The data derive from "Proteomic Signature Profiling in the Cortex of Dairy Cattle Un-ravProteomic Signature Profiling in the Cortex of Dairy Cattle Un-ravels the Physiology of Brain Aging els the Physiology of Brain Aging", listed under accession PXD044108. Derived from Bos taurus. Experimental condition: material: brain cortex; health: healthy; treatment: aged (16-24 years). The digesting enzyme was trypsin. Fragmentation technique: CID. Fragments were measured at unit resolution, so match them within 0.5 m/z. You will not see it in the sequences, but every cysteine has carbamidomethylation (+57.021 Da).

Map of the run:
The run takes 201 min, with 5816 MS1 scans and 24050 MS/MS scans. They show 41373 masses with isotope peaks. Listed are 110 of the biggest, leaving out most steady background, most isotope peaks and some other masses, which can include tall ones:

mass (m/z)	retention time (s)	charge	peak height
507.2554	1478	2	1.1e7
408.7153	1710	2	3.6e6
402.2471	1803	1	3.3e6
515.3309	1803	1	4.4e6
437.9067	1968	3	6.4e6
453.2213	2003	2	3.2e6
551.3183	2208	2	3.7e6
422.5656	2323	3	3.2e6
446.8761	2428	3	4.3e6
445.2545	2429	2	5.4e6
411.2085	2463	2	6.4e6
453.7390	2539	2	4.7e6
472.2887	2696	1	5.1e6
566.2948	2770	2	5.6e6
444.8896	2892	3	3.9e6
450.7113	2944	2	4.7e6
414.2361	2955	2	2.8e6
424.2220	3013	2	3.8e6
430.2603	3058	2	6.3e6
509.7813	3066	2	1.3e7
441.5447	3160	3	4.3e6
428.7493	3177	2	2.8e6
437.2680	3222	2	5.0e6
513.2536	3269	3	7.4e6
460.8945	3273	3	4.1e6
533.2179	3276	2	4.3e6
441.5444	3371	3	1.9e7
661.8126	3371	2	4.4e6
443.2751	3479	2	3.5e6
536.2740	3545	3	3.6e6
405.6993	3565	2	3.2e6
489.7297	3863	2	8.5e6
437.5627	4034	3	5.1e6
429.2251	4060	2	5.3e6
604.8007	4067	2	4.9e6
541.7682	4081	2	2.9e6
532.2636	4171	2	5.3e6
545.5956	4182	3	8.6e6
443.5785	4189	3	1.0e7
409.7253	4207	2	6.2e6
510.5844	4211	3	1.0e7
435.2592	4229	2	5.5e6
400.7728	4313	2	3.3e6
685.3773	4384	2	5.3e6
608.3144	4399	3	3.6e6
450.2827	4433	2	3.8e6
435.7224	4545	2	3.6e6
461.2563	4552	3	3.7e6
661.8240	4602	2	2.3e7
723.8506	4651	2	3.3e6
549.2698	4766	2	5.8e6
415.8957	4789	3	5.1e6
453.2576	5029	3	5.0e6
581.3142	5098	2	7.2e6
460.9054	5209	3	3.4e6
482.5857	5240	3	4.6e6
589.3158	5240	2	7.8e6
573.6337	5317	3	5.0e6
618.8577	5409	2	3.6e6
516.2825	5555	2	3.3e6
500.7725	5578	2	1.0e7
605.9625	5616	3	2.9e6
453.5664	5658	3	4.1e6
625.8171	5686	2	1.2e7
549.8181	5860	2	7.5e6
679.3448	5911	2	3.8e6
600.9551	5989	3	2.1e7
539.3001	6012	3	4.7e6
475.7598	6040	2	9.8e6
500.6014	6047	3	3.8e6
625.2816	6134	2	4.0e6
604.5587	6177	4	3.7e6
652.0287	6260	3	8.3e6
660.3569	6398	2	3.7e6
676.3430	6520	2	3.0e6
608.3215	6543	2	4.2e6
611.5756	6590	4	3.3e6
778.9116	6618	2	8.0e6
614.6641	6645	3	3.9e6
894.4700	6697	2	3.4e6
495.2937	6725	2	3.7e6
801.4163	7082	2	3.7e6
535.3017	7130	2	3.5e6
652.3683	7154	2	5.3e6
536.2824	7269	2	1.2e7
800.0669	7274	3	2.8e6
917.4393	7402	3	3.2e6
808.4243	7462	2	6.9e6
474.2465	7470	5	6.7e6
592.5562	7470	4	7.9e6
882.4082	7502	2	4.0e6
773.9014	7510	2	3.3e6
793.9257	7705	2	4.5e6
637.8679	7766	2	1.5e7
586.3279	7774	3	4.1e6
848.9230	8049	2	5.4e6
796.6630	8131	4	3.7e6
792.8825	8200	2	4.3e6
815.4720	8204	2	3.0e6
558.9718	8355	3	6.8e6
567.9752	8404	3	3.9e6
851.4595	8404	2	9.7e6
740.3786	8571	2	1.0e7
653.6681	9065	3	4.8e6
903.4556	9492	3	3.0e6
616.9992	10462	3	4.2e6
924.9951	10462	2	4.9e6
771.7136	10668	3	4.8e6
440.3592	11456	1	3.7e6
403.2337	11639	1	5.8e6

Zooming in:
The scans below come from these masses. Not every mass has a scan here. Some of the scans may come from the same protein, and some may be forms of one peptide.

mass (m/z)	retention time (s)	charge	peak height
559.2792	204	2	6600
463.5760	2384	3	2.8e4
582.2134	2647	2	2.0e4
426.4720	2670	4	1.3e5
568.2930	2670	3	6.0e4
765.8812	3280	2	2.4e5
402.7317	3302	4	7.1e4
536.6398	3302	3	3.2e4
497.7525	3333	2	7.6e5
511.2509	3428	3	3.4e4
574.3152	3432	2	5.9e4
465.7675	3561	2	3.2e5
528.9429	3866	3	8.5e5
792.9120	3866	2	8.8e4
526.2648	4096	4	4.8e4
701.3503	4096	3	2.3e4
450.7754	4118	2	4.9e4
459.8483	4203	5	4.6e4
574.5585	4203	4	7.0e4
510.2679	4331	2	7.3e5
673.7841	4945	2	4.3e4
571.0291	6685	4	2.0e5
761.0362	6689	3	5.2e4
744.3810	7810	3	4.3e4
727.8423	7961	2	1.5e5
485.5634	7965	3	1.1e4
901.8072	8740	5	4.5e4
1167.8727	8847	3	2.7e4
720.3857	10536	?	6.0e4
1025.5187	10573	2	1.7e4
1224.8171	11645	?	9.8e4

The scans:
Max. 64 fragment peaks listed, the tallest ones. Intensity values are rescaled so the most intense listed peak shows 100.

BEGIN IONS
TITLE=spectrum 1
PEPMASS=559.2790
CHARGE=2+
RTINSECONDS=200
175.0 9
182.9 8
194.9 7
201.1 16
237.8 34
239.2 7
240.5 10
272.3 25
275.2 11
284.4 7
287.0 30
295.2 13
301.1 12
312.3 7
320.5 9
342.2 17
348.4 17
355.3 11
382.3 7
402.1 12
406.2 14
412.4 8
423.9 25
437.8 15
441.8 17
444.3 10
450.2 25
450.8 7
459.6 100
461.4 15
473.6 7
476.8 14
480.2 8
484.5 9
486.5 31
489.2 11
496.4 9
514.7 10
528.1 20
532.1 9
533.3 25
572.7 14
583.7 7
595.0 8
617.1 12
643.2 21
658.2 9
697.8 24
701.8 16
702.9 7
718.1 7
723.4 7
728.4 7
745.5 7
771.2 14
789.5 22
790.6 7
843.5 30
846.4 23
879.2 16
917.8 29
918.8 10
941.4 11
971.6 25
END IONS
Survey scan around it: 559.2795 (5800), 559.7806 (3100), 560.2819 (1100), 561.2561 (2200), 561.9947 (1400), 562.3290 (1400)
Best candidate: AEAGAEKGEQK - 99%
Assignments: y9++ at 459.6; b10++ at 486.5; b9 at 843.5; y9 at 917.8; b10 at 971.6; y8++ at 423.9; b3 at 272.3; y8 at 846.4; y7 at 789.5; b2 at 201.1; y4 at 461.4; y2 at 275.2; y9 M+1 at 918.8; y4-NH3 at 444.3; y7 M+1 at 790.6; b4-NH3 at 312.3; b5-H2O at 382.3

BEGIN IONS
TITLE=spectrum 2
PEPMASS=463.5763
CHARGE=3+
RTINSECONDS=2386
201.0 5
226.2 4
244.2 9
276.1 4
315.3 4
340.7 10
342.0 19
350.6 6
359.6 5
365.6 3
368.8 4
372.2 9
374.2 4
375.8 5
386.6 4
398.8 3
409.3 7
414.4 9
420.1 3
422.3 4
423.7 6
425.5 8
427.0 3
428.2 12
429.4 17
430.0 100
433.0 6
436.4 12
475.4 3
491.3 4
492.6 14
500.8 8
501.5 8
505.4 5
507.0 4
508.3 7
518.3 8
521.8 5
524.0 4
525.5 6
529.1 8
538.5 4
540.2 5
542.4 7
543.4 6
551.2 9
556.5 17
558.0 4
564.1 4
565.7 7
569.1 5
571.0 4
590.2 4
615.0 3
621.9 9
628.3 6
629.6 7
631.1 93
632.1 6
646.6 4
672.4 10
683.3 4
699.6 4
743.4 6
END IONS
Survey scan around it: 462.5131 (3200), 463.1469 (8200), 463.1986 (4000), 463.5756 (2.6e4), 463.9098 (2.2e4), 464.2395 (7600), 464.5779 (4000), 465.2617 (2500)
Best candidate: KMEEKAEEVAPK - 99%
Assignments: y11++ at 631.1; y10-H2O++ at 556.5; y8++ at 436.4; y6 at 672.4; y7++ or b3-NH3 at 372.2; b11++ or y11-H2O++ at 621.9; y2 at 244.2; y4 at 414.4; b4 at 518.3; y7 at 743.4; y3 at 315.3

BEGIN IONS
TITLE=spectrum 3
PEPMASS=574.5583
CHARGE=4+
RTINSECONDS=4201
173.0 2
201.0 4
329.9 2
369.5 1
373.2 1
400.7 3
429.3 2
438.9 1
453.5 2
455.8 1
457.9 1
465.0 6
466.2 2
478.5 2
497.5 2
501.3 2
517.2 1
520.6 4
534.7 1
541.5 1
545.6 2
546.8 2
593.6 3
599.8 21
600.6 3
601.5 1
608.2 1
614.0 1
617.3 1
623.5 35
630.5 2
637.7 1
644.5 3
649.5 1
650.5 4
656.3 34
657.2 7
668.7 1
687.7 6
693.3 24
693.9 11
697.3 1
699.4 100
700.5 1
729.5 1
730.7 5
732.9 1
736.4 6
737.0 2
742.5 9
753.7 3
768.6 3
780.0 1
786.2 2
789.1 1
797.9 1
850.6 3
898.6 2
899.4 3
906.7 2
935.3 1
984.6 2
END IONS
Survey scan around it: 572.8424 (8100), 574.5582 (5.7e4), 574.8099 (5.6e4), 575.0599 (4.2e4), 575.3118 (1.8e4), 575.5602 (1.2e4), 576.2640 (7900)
Best candidate: AEEVAPKEELAAEAKVEKPEK - 99%
Assignments: y19+++ at 699.4; y17+++ at 623.5; y18+++ at 656.3; y19-H2O+++ at 693.3; y20+++ at 742.5; y8++ at 465.0; b2 at 201.0; y11+++ at 400.7; b3 at 329.9; y16++ at 898.6

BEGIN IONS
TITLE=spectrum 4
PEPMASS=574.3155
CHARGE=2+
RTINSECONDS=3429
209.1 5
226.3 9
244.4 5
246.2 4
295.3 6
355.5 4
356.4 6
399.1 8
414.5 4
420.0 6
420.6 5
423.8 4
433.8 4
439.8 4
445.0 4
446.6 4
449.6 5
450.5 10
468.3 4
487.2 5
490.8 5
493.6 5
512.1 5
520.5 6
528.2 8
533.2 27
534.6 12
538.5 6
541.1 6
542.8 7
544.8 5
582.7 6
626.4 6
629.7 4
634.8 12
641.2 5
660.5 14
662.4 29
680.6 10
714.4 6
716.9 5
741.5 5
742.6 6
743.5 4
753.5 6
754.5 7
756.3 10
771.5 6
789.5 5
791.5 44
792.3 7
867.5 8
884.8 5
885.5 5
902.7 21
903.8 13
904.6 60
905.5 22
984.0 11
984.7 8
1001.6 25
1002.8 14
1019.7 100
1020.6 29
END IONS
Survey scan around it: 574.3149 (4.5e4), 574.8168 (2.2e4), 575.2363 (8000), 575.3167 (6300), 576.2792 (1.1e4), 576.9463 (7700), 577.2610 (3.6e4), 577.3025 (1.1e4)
Best candidate: KDIEESSLVK - 99%
Assignments: y9 at 1019.7; y8 at 904.6; y7 at 791.5; y6 at 662.4; y9 M+1 at 1020.6; b9 at 1001.6; y8 M+1 at 905.5; b8 at 902.7; b9 M+1 at 1002.8; b8 M+1 at 903.8; b2-H2O at 226.3; y7 M+1 at 792.3; b7-H2O at 771.5; b8-NH3 at 885.5; b7 at 789.5; y2 at 246.2; b4-H2O at 468.3

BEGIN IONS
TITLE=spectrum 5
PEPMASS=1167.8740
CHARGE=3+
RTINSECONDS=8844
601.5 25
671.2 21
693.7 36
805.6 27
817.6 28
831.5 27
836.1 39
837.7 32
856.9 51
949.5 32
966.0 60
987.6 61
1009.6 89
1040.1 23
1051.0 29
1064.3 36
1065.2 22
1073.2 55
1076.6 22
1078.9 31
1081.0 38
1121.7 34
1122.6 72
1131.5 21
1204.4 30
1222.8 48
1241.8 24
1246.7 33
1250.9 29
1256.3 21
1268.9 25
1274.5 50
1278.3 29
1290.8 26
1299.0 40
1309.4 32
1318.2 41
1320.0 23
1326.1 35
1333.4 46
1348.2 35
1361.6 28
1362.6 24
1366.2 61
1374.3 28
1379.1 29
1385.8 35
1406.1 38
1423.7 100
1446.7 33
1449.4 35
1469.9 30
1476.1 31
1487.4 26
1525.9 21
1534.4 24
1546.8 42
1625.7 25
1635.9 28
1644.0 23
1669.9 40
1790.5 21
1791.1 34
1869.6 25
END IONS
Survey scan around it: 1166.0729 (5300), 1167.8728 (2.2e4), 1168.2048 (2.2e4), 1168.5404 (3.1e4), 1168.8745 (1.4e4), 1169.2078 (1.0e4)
Best candidate: LTYSSAMLSSAESSLDFSQSSSLLDGGSGPGGDYK - 90%
Assignments: y11 at 1009.6; y12 at 1122.6; y20++ at 987.6; y18++ at 856.9; y26++ at 1274.5; b26++ at 1333.4; y27++ at 1318.2; y7 at 693.7; b17 at 1791.1; y9 at 837.7; y30++ at 1476.1; b27++ at 1361.6; b12 at 1241.8; b16 at 1644.0; y23++ at 1131.5

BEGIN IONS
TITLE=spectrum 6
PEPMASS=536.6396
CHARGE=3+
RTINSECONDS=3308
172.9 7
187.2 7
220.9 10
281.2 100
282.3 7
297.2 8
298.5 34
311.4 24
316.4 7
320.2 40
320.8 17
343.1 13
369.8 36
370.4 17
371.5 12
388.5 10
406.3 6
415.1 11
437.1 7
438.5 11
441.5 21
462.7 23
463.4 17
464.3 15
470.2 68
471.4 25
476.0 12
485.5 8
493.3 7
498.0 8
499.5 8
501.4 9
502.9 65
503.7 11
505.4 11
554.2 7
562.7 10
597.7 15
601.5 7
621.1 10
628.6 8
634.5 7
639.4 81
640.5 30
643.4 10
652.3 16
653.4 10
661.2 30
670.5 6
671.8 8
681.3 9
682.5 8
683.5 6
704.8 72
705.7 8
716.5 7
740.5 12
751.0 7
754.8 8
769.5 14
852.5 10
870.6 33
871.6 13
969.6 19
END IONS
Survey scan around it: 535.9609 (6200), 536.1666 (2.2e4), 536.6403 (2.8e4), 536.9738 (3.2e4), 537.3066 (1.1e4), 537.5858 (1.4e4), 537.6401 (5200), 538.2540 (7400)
Best candidate: AESPVKEEVPAKPVK - 99%
Assignments: y6 at 639.4; y13++ at 704.8; y13+++ at 470.2; y6++ at 320.2; y7++ at 369.8; b8 at 870.6; y12++ at 661.2; y6 M+1 at 640.5; b9 at 969.6; b8 M+1 at 871.6; y3 at 343.1; b8-H2O at 852.5; b9++ at 485.5

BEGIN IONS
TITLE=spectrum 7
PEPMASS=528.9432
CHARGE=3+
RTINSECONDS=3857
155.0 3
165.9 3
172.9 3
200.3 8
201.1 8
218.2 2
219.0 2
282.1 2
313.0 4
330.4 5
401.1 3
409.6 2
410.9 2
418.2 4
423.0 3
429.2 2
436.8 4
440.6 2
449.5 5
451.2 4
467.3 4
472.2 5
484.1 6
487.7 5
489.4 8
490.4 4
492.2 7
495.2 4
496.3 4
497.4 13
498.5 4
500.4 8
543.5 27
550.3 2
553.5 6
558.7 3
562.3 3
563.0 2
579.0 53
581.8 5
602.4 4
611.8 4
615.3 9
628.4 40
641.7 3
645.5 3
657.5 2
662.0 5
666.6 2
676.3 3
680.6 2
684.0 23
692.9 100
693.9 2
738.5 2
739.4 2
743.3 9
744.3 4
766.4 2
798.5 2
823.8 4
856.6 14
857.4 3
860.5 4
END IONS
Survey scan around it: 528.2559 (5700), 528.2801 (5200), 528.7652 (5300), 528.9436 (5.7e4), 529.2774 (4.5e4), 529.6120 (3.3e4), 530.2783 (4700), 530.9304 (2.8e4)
Best candidate: AEEVAPKEELAAEAK - 99%
Assignments: y13++ at 692.9; y11++ at 579.0; y12++ at 628.4; y10++ at 543.5; y13-H2O++ at 684.0; b2 at 201.1; y2-H2O at 200.3; b5 at 500.4; y5 at 489.4; y6 at 602.4; y8 at 860.5; y4 at 418.2; y2 at 218.2; b4 at 429.2

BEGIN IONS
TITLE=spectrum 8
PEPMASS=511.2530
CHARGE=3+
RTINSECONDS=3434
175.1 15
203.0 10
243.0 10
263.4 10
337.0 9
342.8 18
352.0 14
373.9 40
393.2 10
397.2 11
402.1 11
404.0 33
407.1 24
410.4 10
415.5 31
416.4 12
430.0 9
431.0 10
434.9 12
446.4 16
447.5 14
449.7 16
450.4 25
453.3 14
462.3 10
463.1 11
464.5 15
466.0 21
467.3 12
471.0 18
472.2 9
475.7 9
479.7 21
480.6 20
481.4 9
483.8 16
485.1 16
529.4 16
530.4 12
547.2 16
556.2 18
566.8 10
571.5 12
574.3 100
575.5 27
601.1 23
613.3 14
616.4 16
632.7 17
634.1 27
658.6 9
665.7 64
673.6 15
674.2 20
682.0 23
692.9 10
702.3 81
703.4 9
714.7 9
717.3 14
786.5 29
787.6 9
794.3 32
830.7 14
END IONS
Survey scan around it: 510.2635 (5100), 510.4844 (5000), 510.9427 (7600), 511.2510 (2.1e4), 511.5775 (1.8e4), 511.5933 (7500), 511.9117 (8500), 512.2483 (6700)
Best candidate: SN(+0.98)EKEQIQGLNDR - 55%; SN(+0.98)EKEQLQGLNDR - 35%
Leucine and isoleucine cannot be told apart here.
Assignments for the leading candidate: y5 at 574.3; y6 at 702.3; y11++ at 665.7; y3 at 404.0; b7++ at 415.5; y5 M+1 at 575.5; b8++ at 479.7; y1 at 175.1; b6 at 717.3; b2 at 203.0; y6 M+1 at 703.4

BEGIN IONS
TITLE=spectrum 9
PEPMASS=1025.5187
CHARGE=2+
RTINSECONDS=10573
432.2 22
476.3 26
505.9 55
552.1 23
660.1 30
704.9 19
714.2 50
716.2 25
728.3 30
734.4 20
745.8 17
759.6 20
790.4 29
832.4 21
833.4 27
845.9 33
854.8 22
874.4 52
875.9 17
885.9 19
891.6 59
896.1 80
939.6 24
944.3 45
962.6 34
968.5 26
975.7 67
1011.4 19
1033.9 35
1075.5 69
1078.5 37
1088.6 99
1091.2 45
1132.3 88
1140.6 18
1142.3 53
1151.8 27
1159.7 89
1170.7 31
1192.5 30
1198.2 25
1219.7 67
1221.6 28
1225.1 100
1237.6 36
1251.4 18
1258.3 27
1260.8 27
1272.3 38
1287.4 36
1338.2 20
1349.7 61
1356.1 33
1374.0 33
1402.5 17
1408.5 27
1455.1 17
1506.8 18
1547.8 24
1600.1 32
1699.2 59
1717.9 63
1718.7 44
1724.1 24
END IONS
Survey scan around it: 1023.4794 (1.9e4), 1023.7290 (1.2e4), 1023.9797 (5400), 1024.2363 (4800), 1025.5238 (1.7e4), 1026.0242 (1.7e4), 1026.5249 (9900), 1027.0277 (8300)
Best candidate: SEMEEALTAITEELAVSVK - 99%
Assignments: y10 at 1088.6; y11 at 1159.7; b10 at 1075.5; y9 at 975.7; b16 at 1717.9; b8 at 891.6; y8 at 874.4; b16 M+1 at 1718.7; b9 at 962.6; y13 at 1374.0; b7 at 790.4; y12 at 1260.8; b14 at 1547.8; y4 at 432.2

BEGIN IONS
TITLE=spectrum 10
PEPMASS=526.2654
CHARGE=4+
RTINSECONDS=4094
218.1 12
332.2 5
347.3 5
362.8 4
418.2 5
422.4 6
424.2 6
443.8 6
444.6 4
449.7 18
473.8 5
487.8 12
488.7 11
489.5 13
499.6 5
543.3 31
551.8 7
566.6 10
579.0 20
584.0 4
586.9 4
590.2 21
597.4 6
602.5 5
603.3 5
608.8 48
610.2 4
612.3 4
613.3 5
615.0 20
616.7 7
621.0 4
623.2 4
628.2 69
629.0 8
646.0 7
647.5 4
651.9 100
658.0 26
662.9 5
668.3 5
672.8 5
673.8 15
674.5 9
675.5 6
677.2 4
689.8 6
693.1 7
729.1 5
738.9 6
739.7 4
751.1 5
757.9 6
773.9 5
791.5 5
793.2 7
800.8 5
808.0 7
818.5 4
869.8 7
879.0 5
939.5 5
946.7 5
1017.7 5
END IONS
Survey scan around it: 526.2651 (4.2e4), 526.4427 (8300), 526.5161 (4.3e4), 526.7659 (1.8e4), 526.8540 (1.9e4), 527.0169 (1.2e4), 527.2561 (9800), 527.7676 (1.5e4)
Against scan 7, this peptide measures about 517.22 Da heavier. The peaks in common include that scan's y2, y4, y5, y6, y10++, y11++, y12++ and y13++.
Best candidate: MEEKAEEVAPKEELAAEAK - 99%
Assignments: y18-H2O+++ at 651.9; y12++ at 628.2; y17-H2O+++ at 608.8; y10++ at 543.3; y18+++ at 658.0; y17+++ at 615.0; y11++ at 579.0; y5 at 489.5; y2 at 218.1; y13++ at 693.1; y15++ at 793.2; y4 at 418.2; y3 at 347.3; y6 at 602.5

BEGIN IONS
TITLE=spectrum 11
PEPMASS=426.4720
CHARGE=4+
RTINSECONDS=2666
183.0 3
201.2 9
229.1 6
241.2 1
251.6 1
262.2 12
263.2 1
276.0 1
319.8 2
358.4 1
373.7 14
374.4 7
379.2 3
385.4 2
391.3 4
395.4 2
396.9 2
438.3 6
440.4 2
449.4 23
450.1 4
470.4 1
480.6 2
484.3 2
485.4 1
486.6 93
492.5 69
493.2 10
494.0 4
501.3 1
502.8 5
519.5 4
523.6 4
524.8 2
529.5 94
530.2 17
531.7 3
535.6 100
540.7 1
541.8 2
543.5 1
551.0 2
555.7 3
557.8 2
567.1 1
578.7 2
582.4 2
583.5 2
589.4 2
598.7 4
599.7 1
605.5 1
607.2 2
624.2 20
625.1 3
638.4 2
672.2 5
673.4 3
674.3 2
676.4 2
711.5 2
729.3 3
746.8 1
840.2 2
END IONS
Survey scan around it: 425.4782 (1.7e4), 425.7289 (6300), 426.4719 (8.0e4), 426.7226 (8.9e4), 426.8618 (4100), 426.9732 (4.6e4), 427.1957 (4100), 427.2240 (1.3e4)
Best candidate: VEEVGGKEEGGLKESR - 99%
Assignments: y15+++ at 535.6; y15-H2O+++ at 529.5; y14+++ at 492.5; y13+++ at 449.4; y12++ at 624.2; y7++ at 373.7; y2 at 262.2; a2 at 201.2; b2 at 229.1; y9++ at 502.8; y4 at 519.5; y3 at 391.3

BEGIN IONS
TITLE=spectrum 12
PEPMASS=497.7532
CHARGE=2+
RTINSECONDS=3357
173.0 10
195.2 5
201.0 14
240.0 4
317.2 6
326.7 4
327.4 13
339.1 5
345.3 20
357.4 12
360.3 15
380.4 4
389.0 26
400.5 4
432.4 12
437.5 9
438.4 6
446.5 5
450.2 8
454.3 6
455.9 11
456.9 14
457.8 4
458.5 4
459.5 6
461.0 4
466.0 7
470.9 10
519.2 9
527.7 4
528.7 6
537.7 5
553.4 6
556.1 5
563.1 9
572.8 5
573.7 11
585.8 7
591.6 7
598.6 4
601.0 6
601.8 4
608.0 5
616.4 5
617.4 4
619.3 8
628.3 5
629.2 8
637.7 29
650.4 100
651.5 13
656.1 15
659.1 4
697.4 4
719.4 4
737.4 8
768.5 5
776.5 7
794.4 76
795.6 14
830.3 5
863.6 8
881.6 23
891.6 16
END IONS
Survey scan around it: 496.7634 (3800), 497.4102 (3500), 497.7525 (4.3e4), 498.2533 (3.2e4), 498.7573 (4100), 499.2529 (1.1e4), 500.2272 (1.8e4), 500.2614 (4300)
Best candidate: ISGSPSSGFR - 99%
Assignments: y6 at 650.4; y8 at 794.4; y8-H2O++ at 389.0; y9 at 881.6; b4 at 345.3; b2 at 201.0; y8 M+1 at 795.6; y6 M+1 at 651.5; y9-H2O++ at 432.4; a2 at 173.0; y7 at 737.4; y9-H2O at 863.6; y8-H2O at 776.5; y5 at 553.4; b7 at 616.4; y7-H2O at 719.4

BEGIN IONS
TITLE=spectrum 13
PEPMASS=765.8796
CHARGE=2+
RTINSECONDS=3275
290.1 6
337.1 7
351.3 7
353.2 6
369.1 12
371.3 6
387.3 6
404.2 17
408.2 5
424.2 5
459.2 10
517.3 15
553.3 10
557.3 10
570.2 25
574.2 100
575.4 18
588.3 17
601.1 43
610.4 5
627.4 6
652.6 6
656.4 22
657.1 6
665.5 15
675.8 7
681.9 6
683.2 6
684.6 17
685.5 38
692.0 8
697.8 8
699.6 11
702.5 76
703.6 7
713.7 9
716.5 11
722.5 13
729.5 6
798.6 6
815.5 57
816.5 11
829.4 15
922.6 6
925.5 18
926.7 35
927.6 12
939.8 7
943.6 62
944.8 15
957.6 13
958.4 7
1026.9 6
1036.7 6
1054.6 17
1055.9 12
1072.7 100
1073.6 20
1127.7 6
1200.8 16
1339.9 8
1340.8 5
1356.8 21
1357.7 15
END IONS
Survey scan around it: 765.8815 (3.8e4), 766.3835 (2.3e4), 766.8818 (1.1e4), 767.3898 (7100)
Best candidate: SNEKEQIQGLNDR - 50%; SNEKEQLQGLNDR - 50%
Leucine and isoleucine cannot be told apart here.
Assignments for the leading candidate: y9 at 1072.7; y5 at 574.2; y6 at 702.5; y8 at 943.6; y7 at 815.5; y10++ at 601.1; b5-H2O at 570.2; y11-H2O++ at 656.4; b12 at 1356.8; y9 M+1 at 1073.6; y5 M+1 at 575.4; y8-H2O at 925.5; b5 at 588.3; y9-H2O at 1054.6; y3 at 404.2; y10 at 1200.8; y4 at 517.3; b12 M+1 at 1357.7; y8 M+1 at 944.8; b7 at 829.4; y11++ at 665.5; b8 at 957.6; y12++ at 722.5; b6 at 716.5; y7 M+1 at 816.5; y5-NH3 at 557.3; b4 at 459.2; y6 M+1 at 703.6; b8 M+1 at 958.4; b10 at 1127.7; y7-NH3 at 798.6; y3-NH3 at 387.3; y2 at 290.1; y7++ at 408.2

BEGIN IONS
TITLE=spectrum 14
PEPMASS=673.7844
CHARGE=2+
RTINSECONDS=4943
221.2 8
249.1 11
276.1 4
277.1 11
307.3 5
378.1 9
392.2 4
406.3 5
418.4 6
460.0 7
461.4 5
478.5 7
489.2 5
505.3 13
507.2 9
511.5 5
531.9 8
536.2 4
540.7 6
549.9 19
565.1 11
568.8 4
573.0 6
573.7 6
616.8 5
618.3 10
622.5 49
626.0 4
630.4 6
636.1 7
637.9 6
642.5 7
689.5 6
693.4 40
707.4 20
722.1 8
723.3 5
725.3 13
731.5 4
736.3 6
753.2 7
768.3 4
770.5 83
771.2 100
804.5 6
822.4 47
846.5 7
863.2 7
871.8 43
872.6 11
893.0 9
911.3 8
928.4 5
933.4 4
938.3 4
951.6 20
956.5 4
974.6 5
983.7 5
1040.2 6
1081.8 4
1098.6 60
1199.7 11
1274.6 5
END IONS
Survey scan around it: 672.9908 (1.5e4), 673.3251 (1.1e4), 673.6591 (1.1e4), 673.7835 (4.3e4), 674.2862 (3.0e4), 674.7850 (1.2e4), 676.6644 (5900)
Best candidate: FTFEEAGEECK - 99%
Assignments: y9 at 1098.6; y5 at 622.5; y7 at 822.4; y6 at 693.4; b6-H2O at 707.4; y8 at 951.6; y9++ at 549.9; b6 at 725.3; y10 at 1199.7; b2 at 249.1; y4 at 565.1; b4-H2O at 507.2; b3-H2O at 378.1; b8 at 911.3; a2 at 221.2; y7-H2O at 804.5; y2 at 307.3; y8-H2O at 933.4

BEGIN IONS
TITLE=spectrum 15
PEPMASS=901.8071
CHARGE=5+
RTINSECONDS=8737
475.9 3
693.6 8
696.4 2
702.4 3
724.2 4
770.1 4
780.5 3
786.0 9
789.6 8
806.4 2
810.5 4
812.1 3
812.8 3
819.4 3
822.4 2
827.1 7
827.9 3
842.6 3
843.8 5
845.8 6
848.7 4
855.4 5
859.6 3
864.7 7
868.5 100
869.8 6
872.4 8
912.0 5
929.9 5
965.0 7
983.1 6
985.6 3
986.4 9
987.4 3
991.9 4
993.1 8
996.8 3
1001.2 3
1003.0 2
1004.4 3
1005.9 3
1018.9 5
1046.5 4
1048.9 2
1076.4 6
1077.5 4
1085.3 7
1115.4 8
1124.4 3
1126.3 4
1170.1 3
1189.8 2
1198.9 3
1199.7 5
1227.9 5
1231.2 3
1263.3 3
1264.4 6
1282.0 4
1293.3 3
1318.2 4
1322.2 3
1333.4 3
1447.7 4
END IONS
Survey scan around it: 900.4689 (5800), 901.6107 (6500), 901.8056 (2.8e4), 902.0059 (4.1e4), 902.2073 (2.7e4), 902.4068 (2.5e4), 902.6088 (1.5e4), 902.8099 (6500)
Best candidate: APHETYDVYCYVDHLDGDVFHITAPNKFTFEEAGEECK picked at isotope +1 - 40%; APHETYDVYCYVDHLDGDVFHITAPN(+0.98)KFTFEEAGEECK - 40%
The extra dalton could be deamidation or an isotope peak.
Assignments for the leading candidate: y17++ at 986.4; y6 at 693.6; y10 at 1199.7; y7 at 822.4

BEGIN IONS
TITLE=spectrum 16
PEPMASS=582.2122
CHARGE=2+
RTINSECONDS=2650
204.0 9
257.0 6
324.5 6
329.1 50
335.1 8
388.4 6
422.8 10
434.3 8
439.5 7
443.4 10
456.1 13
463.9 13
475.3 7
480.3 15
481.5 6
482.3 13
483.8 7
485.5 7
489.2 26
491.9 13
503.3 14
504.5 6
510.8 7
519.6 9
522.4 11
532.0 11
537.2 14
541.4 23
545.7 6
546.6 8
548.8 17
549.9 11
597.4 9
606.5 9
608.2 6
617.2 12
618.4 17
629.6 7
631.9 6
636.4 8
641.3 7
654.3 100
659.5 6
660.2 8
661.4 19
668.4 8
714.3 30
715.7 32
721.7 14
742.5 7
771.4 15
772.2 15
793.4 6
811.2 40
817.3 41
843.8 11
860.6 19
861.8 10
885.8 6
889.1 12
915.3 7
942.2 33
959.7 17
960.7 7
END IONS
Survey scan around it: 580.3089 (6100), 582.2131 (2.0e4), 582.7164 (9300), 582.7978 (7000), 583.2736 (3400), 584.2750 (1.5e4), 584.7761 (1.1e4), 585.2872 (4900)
Best candidate: EGCYGDM(+15.99)MGK - 90%; EGCYGDMM(+15.99)GK - 10%
The peaks do not settle the modification site.
Assignments for the leading candidate: y6 at 654.3; b3-H2O at 329.1; y7 at 817.3; b7-H2O at 811.2; b8-H2O at 942.2; y8++ at 489.2; y4 at 482.3; y2 at 204.0; y5 at 597.4; y3 at 335.1; y6-H2O at 636.4

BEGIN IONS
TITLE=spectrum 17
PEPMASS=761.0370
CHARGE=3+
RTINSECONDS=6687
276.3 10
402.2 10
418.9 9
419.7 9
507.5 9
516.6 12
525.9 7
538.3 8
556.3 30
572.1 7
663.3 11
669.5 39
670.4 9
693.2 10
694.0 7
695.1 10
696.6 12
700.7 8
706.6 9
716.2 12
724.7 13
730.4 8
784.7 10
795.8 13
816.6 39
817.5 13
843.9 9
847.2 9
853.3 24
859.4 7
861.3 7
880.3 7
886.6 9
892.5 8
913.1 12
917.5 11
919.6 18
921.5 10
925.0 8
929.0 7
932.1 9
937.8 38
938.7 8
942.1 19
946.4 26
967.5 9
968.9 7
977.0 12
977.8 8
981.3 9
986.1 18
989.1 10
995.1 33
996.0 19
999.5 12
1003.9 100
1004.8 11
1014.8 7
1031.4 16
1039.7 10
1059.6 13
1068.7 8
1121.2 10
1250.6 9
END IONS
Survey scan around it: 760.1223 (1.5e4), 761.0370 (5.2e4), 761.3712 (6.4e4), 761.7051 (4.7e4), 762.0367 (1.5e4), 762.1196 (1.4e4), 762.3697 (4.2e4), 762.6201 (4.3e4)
Best candidate: FQDWDKTSLENTFIHNTGK - 99%
Assignments: y17++ at 1003.9; y6 at 669.5; y7 at 816.6; y5 at 556.3; y16++ at 946.4; y15++ at 853.3; y9 at 1031.4; y7 M+1 at 817.5; y14++ at 795.8; y9++ at 516.6; y8 at 917.5; b16++ at 989.1; b2 at 276.3; b17++ at 1039.7; b7 at 921.5; y6 M+1 at 670.4; b15++ at 932.1; b10 at 1250.6; y5-H2O at 538.3

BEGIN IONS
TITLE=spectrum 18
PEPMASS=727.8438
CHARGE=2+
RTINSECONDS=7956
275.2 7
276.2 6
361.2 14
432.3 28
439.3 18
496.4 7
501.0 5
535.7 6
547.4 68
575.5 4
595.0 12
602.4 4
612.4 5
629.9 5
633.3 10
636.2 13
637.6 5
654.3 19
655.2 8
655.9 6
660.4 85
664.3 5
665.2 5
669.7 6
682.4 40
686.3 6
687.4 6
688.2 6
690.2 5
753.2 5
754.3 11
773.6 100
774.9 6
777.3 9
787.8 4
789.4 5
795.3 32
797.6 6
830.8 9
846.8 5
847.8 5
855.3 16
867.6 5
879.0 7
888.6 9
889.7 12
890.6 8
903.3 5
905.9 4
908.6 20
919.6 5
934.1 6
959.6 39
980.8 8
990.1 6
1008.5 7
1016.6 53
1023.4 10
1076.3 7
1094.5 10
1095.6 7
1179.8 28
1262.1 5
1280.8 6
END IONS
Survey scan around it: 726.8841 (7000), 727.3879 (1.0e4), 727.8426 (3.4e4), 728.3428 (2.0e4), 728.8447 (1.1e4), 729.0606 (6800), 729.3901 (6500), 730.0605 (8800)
Best candidate: CDYGWLLDASVR - 99%
Assignments: y7 at 773.6; y6 at 660.4; y5 at 547.4; y9 at 1016.6; b5 at 682.4; y8 at 959.6; b6 at 795.3; y4 at 432.3; y10 at 1179.8; b7 at 908.6; a5 at 654.3; b3 at 439.3; y3 at 361.2; b9 at 1094.5; b8 at 1023.4; b6-H2O at 777.3; b9 M+1 at 1095.6; b4 at 496.4; b11 at 1280.8; b5-H2O at 664.3

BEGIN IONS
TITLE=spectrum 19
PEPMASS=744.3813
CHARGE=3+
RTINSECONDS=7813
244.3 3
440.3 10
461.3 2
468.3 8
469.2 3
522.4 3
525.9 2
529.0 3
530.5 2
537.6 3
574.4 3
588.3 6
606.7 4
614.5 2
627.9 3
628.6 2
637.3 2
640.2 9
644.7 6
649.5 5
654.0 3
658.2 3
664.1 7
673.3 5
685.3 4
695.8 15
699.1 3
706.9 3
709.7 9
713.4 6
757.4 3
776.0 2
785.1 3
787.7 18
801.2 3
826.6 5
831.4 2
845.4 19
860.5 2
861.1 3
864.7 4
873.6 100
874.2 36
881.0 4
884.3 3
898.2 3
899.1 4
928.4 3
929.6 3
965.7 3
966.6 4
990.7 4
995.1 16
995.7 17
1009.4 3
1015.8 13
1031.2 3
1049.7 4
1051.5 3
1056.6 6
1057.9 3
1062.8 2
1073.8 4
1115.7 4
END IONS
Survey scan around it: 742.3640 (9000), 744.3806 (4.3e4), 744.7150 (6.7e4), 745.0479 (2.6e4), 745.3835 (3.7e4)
Best candidate: EIGWGDVGGWTGQGGSILGTKR - 99%
Assignments: y18++ at 873.6; y17++ at 845.4; y16++ at 787.7; y20++ at 995.1; y21-H2O+++ or y21-NH3+++ at 695.8; b6-H2O at 640.2; y14++ at 709.7; b4-H2O at 468.3; y19++ at 966.6; y21++ at 1051.5; b6 at 658.2; y5 at 574.4; b4-H2O M+1 at 469.2; b7 at 757.4; y4 at 461.3; y8 at 831.4

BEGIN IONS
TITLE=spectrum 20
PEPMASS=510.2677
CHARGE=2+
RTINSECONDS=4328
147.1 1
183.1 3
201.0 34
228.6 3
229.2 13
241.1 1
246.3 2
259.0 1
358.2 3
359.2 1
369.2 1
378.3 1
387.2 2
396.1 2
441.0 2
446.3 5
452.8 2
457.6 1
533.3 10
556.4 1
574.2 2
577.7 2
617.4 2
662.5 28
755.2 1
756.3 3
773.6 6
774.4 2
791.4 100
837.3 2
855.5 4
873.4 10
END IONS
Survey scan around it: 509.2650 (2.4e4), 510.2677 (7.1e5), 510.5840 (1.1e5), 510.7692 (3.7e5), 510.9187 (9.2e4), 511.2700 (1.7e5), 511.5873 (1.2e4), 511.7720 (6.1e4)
Against scan 4, the neutral mass is about 128.10 Da lighter. The peaks in common include scan 4's y2, y6 and y7. Moved by the same mass: scan 4's b9 to 873.4 (b8 here).
Best candidate: DIEESSLVK - 99%
Assignments: y7 at 791.4; a2 at 201.0; y6 at 662.5; b2 at 229.2; y5 at 533.3; b8 at 873.4; y7-H2O at 773.6; y4 at 446.3; b8-H2O at 855.5; b3 at 358.2; b7-H2O at 756.3; y7++ at 396.1; y2 at 246.3; b5 at 574.2

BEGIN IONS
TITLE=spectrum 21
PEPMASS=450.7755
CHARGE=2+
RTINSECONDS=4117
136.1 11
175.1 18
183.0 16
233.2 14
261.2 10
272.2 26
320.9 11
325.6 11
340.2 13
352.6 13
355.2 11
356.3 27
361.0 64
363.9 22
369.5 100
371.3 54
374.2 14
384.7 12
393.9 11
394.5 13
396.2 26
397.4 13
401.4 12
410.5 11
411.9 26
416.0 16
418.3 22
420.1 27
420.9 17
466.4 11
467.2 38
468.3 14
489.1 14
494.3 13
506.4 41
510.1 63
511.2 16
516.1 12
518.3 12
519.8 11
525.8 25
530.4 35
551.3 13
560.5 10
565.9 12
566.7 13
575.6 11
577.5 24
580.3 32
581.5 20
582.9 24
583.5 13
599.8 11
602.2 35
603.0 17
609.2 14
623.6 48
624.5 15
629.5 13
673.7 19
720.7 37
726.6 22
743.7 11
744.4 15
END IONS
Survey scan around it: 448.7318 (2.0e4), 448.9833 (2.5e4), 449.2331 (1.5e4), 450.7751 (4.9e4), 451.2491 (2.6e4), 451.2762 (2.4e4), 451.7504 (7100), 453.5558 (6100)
Best candidate: YPIRVPR - 98%
Assignments: y6++ at 369.5; y3 at 371.3; b4 at 530.4; b3-H2O at 356.3; y2 at 272.2; b6 at 726.6; y1 at 175.1; a2 at 233.2; b3 at 374.2; b5 at 629.5; b2 at 261.2

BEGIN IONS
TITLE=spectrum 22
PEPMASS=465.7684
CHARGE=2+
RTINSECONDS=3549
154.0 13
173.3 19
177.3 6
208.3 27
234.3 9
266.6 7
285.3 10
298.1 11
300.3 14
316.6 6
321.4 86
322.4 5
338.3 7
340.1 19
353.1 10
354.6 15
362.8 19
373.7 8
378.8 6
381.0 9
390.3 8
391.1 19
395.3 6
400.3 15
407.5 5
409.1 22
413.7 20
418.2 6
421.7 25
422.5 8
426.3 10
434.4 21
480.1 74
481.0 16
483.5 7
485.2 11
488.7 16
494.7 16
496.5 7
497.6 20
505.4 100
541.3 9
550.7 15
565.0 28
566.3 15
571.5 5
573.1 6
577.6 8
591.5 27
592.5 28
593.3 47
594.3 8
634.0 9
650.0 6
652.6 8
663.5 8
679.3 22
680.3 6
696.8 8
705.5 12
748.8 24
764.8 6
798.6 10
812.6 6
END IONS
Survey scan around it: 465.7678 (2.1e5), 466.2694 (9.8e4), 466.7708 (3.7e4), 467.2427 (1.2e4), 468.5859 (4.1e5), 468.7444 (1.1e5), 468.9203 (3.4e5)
Best candidate: QPSIAISSK - 98%
Assignments: y5 at 505.4; y3 at 321.4; b6-H2O at 592.5; b2-H2O at 208.3; y4 at 434.4; b5 at 497.6; y7 at 705.5; b4 at 426.3; a3 at 285.3; y2 at 234.3

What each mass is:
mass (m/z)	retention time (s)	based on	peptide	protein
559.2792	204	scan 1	AEAGAEKGEQK	NEFM
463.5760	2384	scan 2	KMEEKAEEVAPK	NEFM
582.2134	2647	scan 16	EGCYGDM(+15.99)MGK (site uncertain)	VCAN
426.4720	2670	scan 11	VEEVGGKEEGGLKESR	NEFM
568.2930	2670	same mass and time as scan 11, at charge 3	VEEVGGKEEGGLKESR	NEFM
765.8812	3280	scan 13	SNEKEQIQGLNDR (I or L uncertain)	NEFM
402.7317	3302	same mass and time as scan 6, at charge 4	AESPVKEEVPAKPVK	NEFM
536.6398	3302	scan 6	AESPVKEEVPAKPVK	NEFM
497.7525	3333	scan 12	ISGSPSSGFR	NEFM
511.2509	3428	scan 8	SN(+0.98)EKEQIQGLNDR (I or L uncertain)	NEFM
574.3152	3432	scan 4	KDIEESSLVK	NEFM
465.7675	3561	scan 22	QPSIAISSK	NEFM
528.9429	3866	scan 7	AEEVAPKEELAAEAK	NEFM
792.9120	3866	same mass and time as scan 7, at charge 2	AEEVAPKEELAAEAK	NEFM
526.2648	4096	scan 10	MEEKAEEVAPKEELAAEAK	NEFM
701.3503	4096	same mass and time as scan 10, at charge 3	MEEKAEEVAPKEELAAEAK	NEFM
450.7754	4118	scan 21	YPIRVPR	VCAN
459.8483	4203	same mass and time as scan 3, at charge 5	AEEVAPKEELAAEAKVEKPEK	NEFM
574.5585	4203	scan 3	AEEVAPKEELAAEAKVEKPEK	NEFM
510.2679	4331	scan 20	DIEESSLVK	NEFM
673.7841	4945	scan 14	FTFEEAGEECK	VCAN
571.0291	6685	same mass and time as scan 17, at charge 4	FQDWDKTSLENTFIHNTGK	PTPRZ1
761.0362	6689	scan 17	FQDWDKTSLENTFIHNTGK	PTPRZ1
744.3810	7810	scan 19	EIGWGDVGGWTGQGGSILGTKR	PFKP
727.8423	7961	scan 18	CDYGWLLDASVR	VCAN
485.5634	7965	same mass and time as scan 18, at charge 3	CDYGWLLDASVR	VCAN
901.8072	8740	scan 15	APHETYDVYCYVDHLDGDVFHITAPNKFTFEEAGEECK picked at isotope +1 (only a guess)	VCAN, if the peptide is right
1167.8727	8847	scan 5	LTYSSAMLSSAESSLDFSQSSSLLDGGSGPGGDYK	NEFM
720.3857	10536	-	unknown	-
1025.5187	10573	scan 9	SEMEEALTAITEELAVSVK	NEFM
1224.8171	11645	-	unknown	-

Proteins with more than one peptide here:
- Scans 1, 2, 3, 4, 5, 6, 7, 8, 9, 10, 11, 12, 13, 20 and 22: 14 peptides of Neurofilament medium polypeptide (NEFM, O77788). These scans cover residues 27-36, 61-95, 99-111, 208-217, 428-436, 468-486, 592-617, 704-714, 755-769 and 792-807 of its 926 residues.
- Scans 14, 16, 18 and 21: 4 peptides of Versican core protein (VCAN, P81282). These scans cover residues 209-225, 262-272 and 295-306 of its 3381 residues. Scan 15 may belong here too.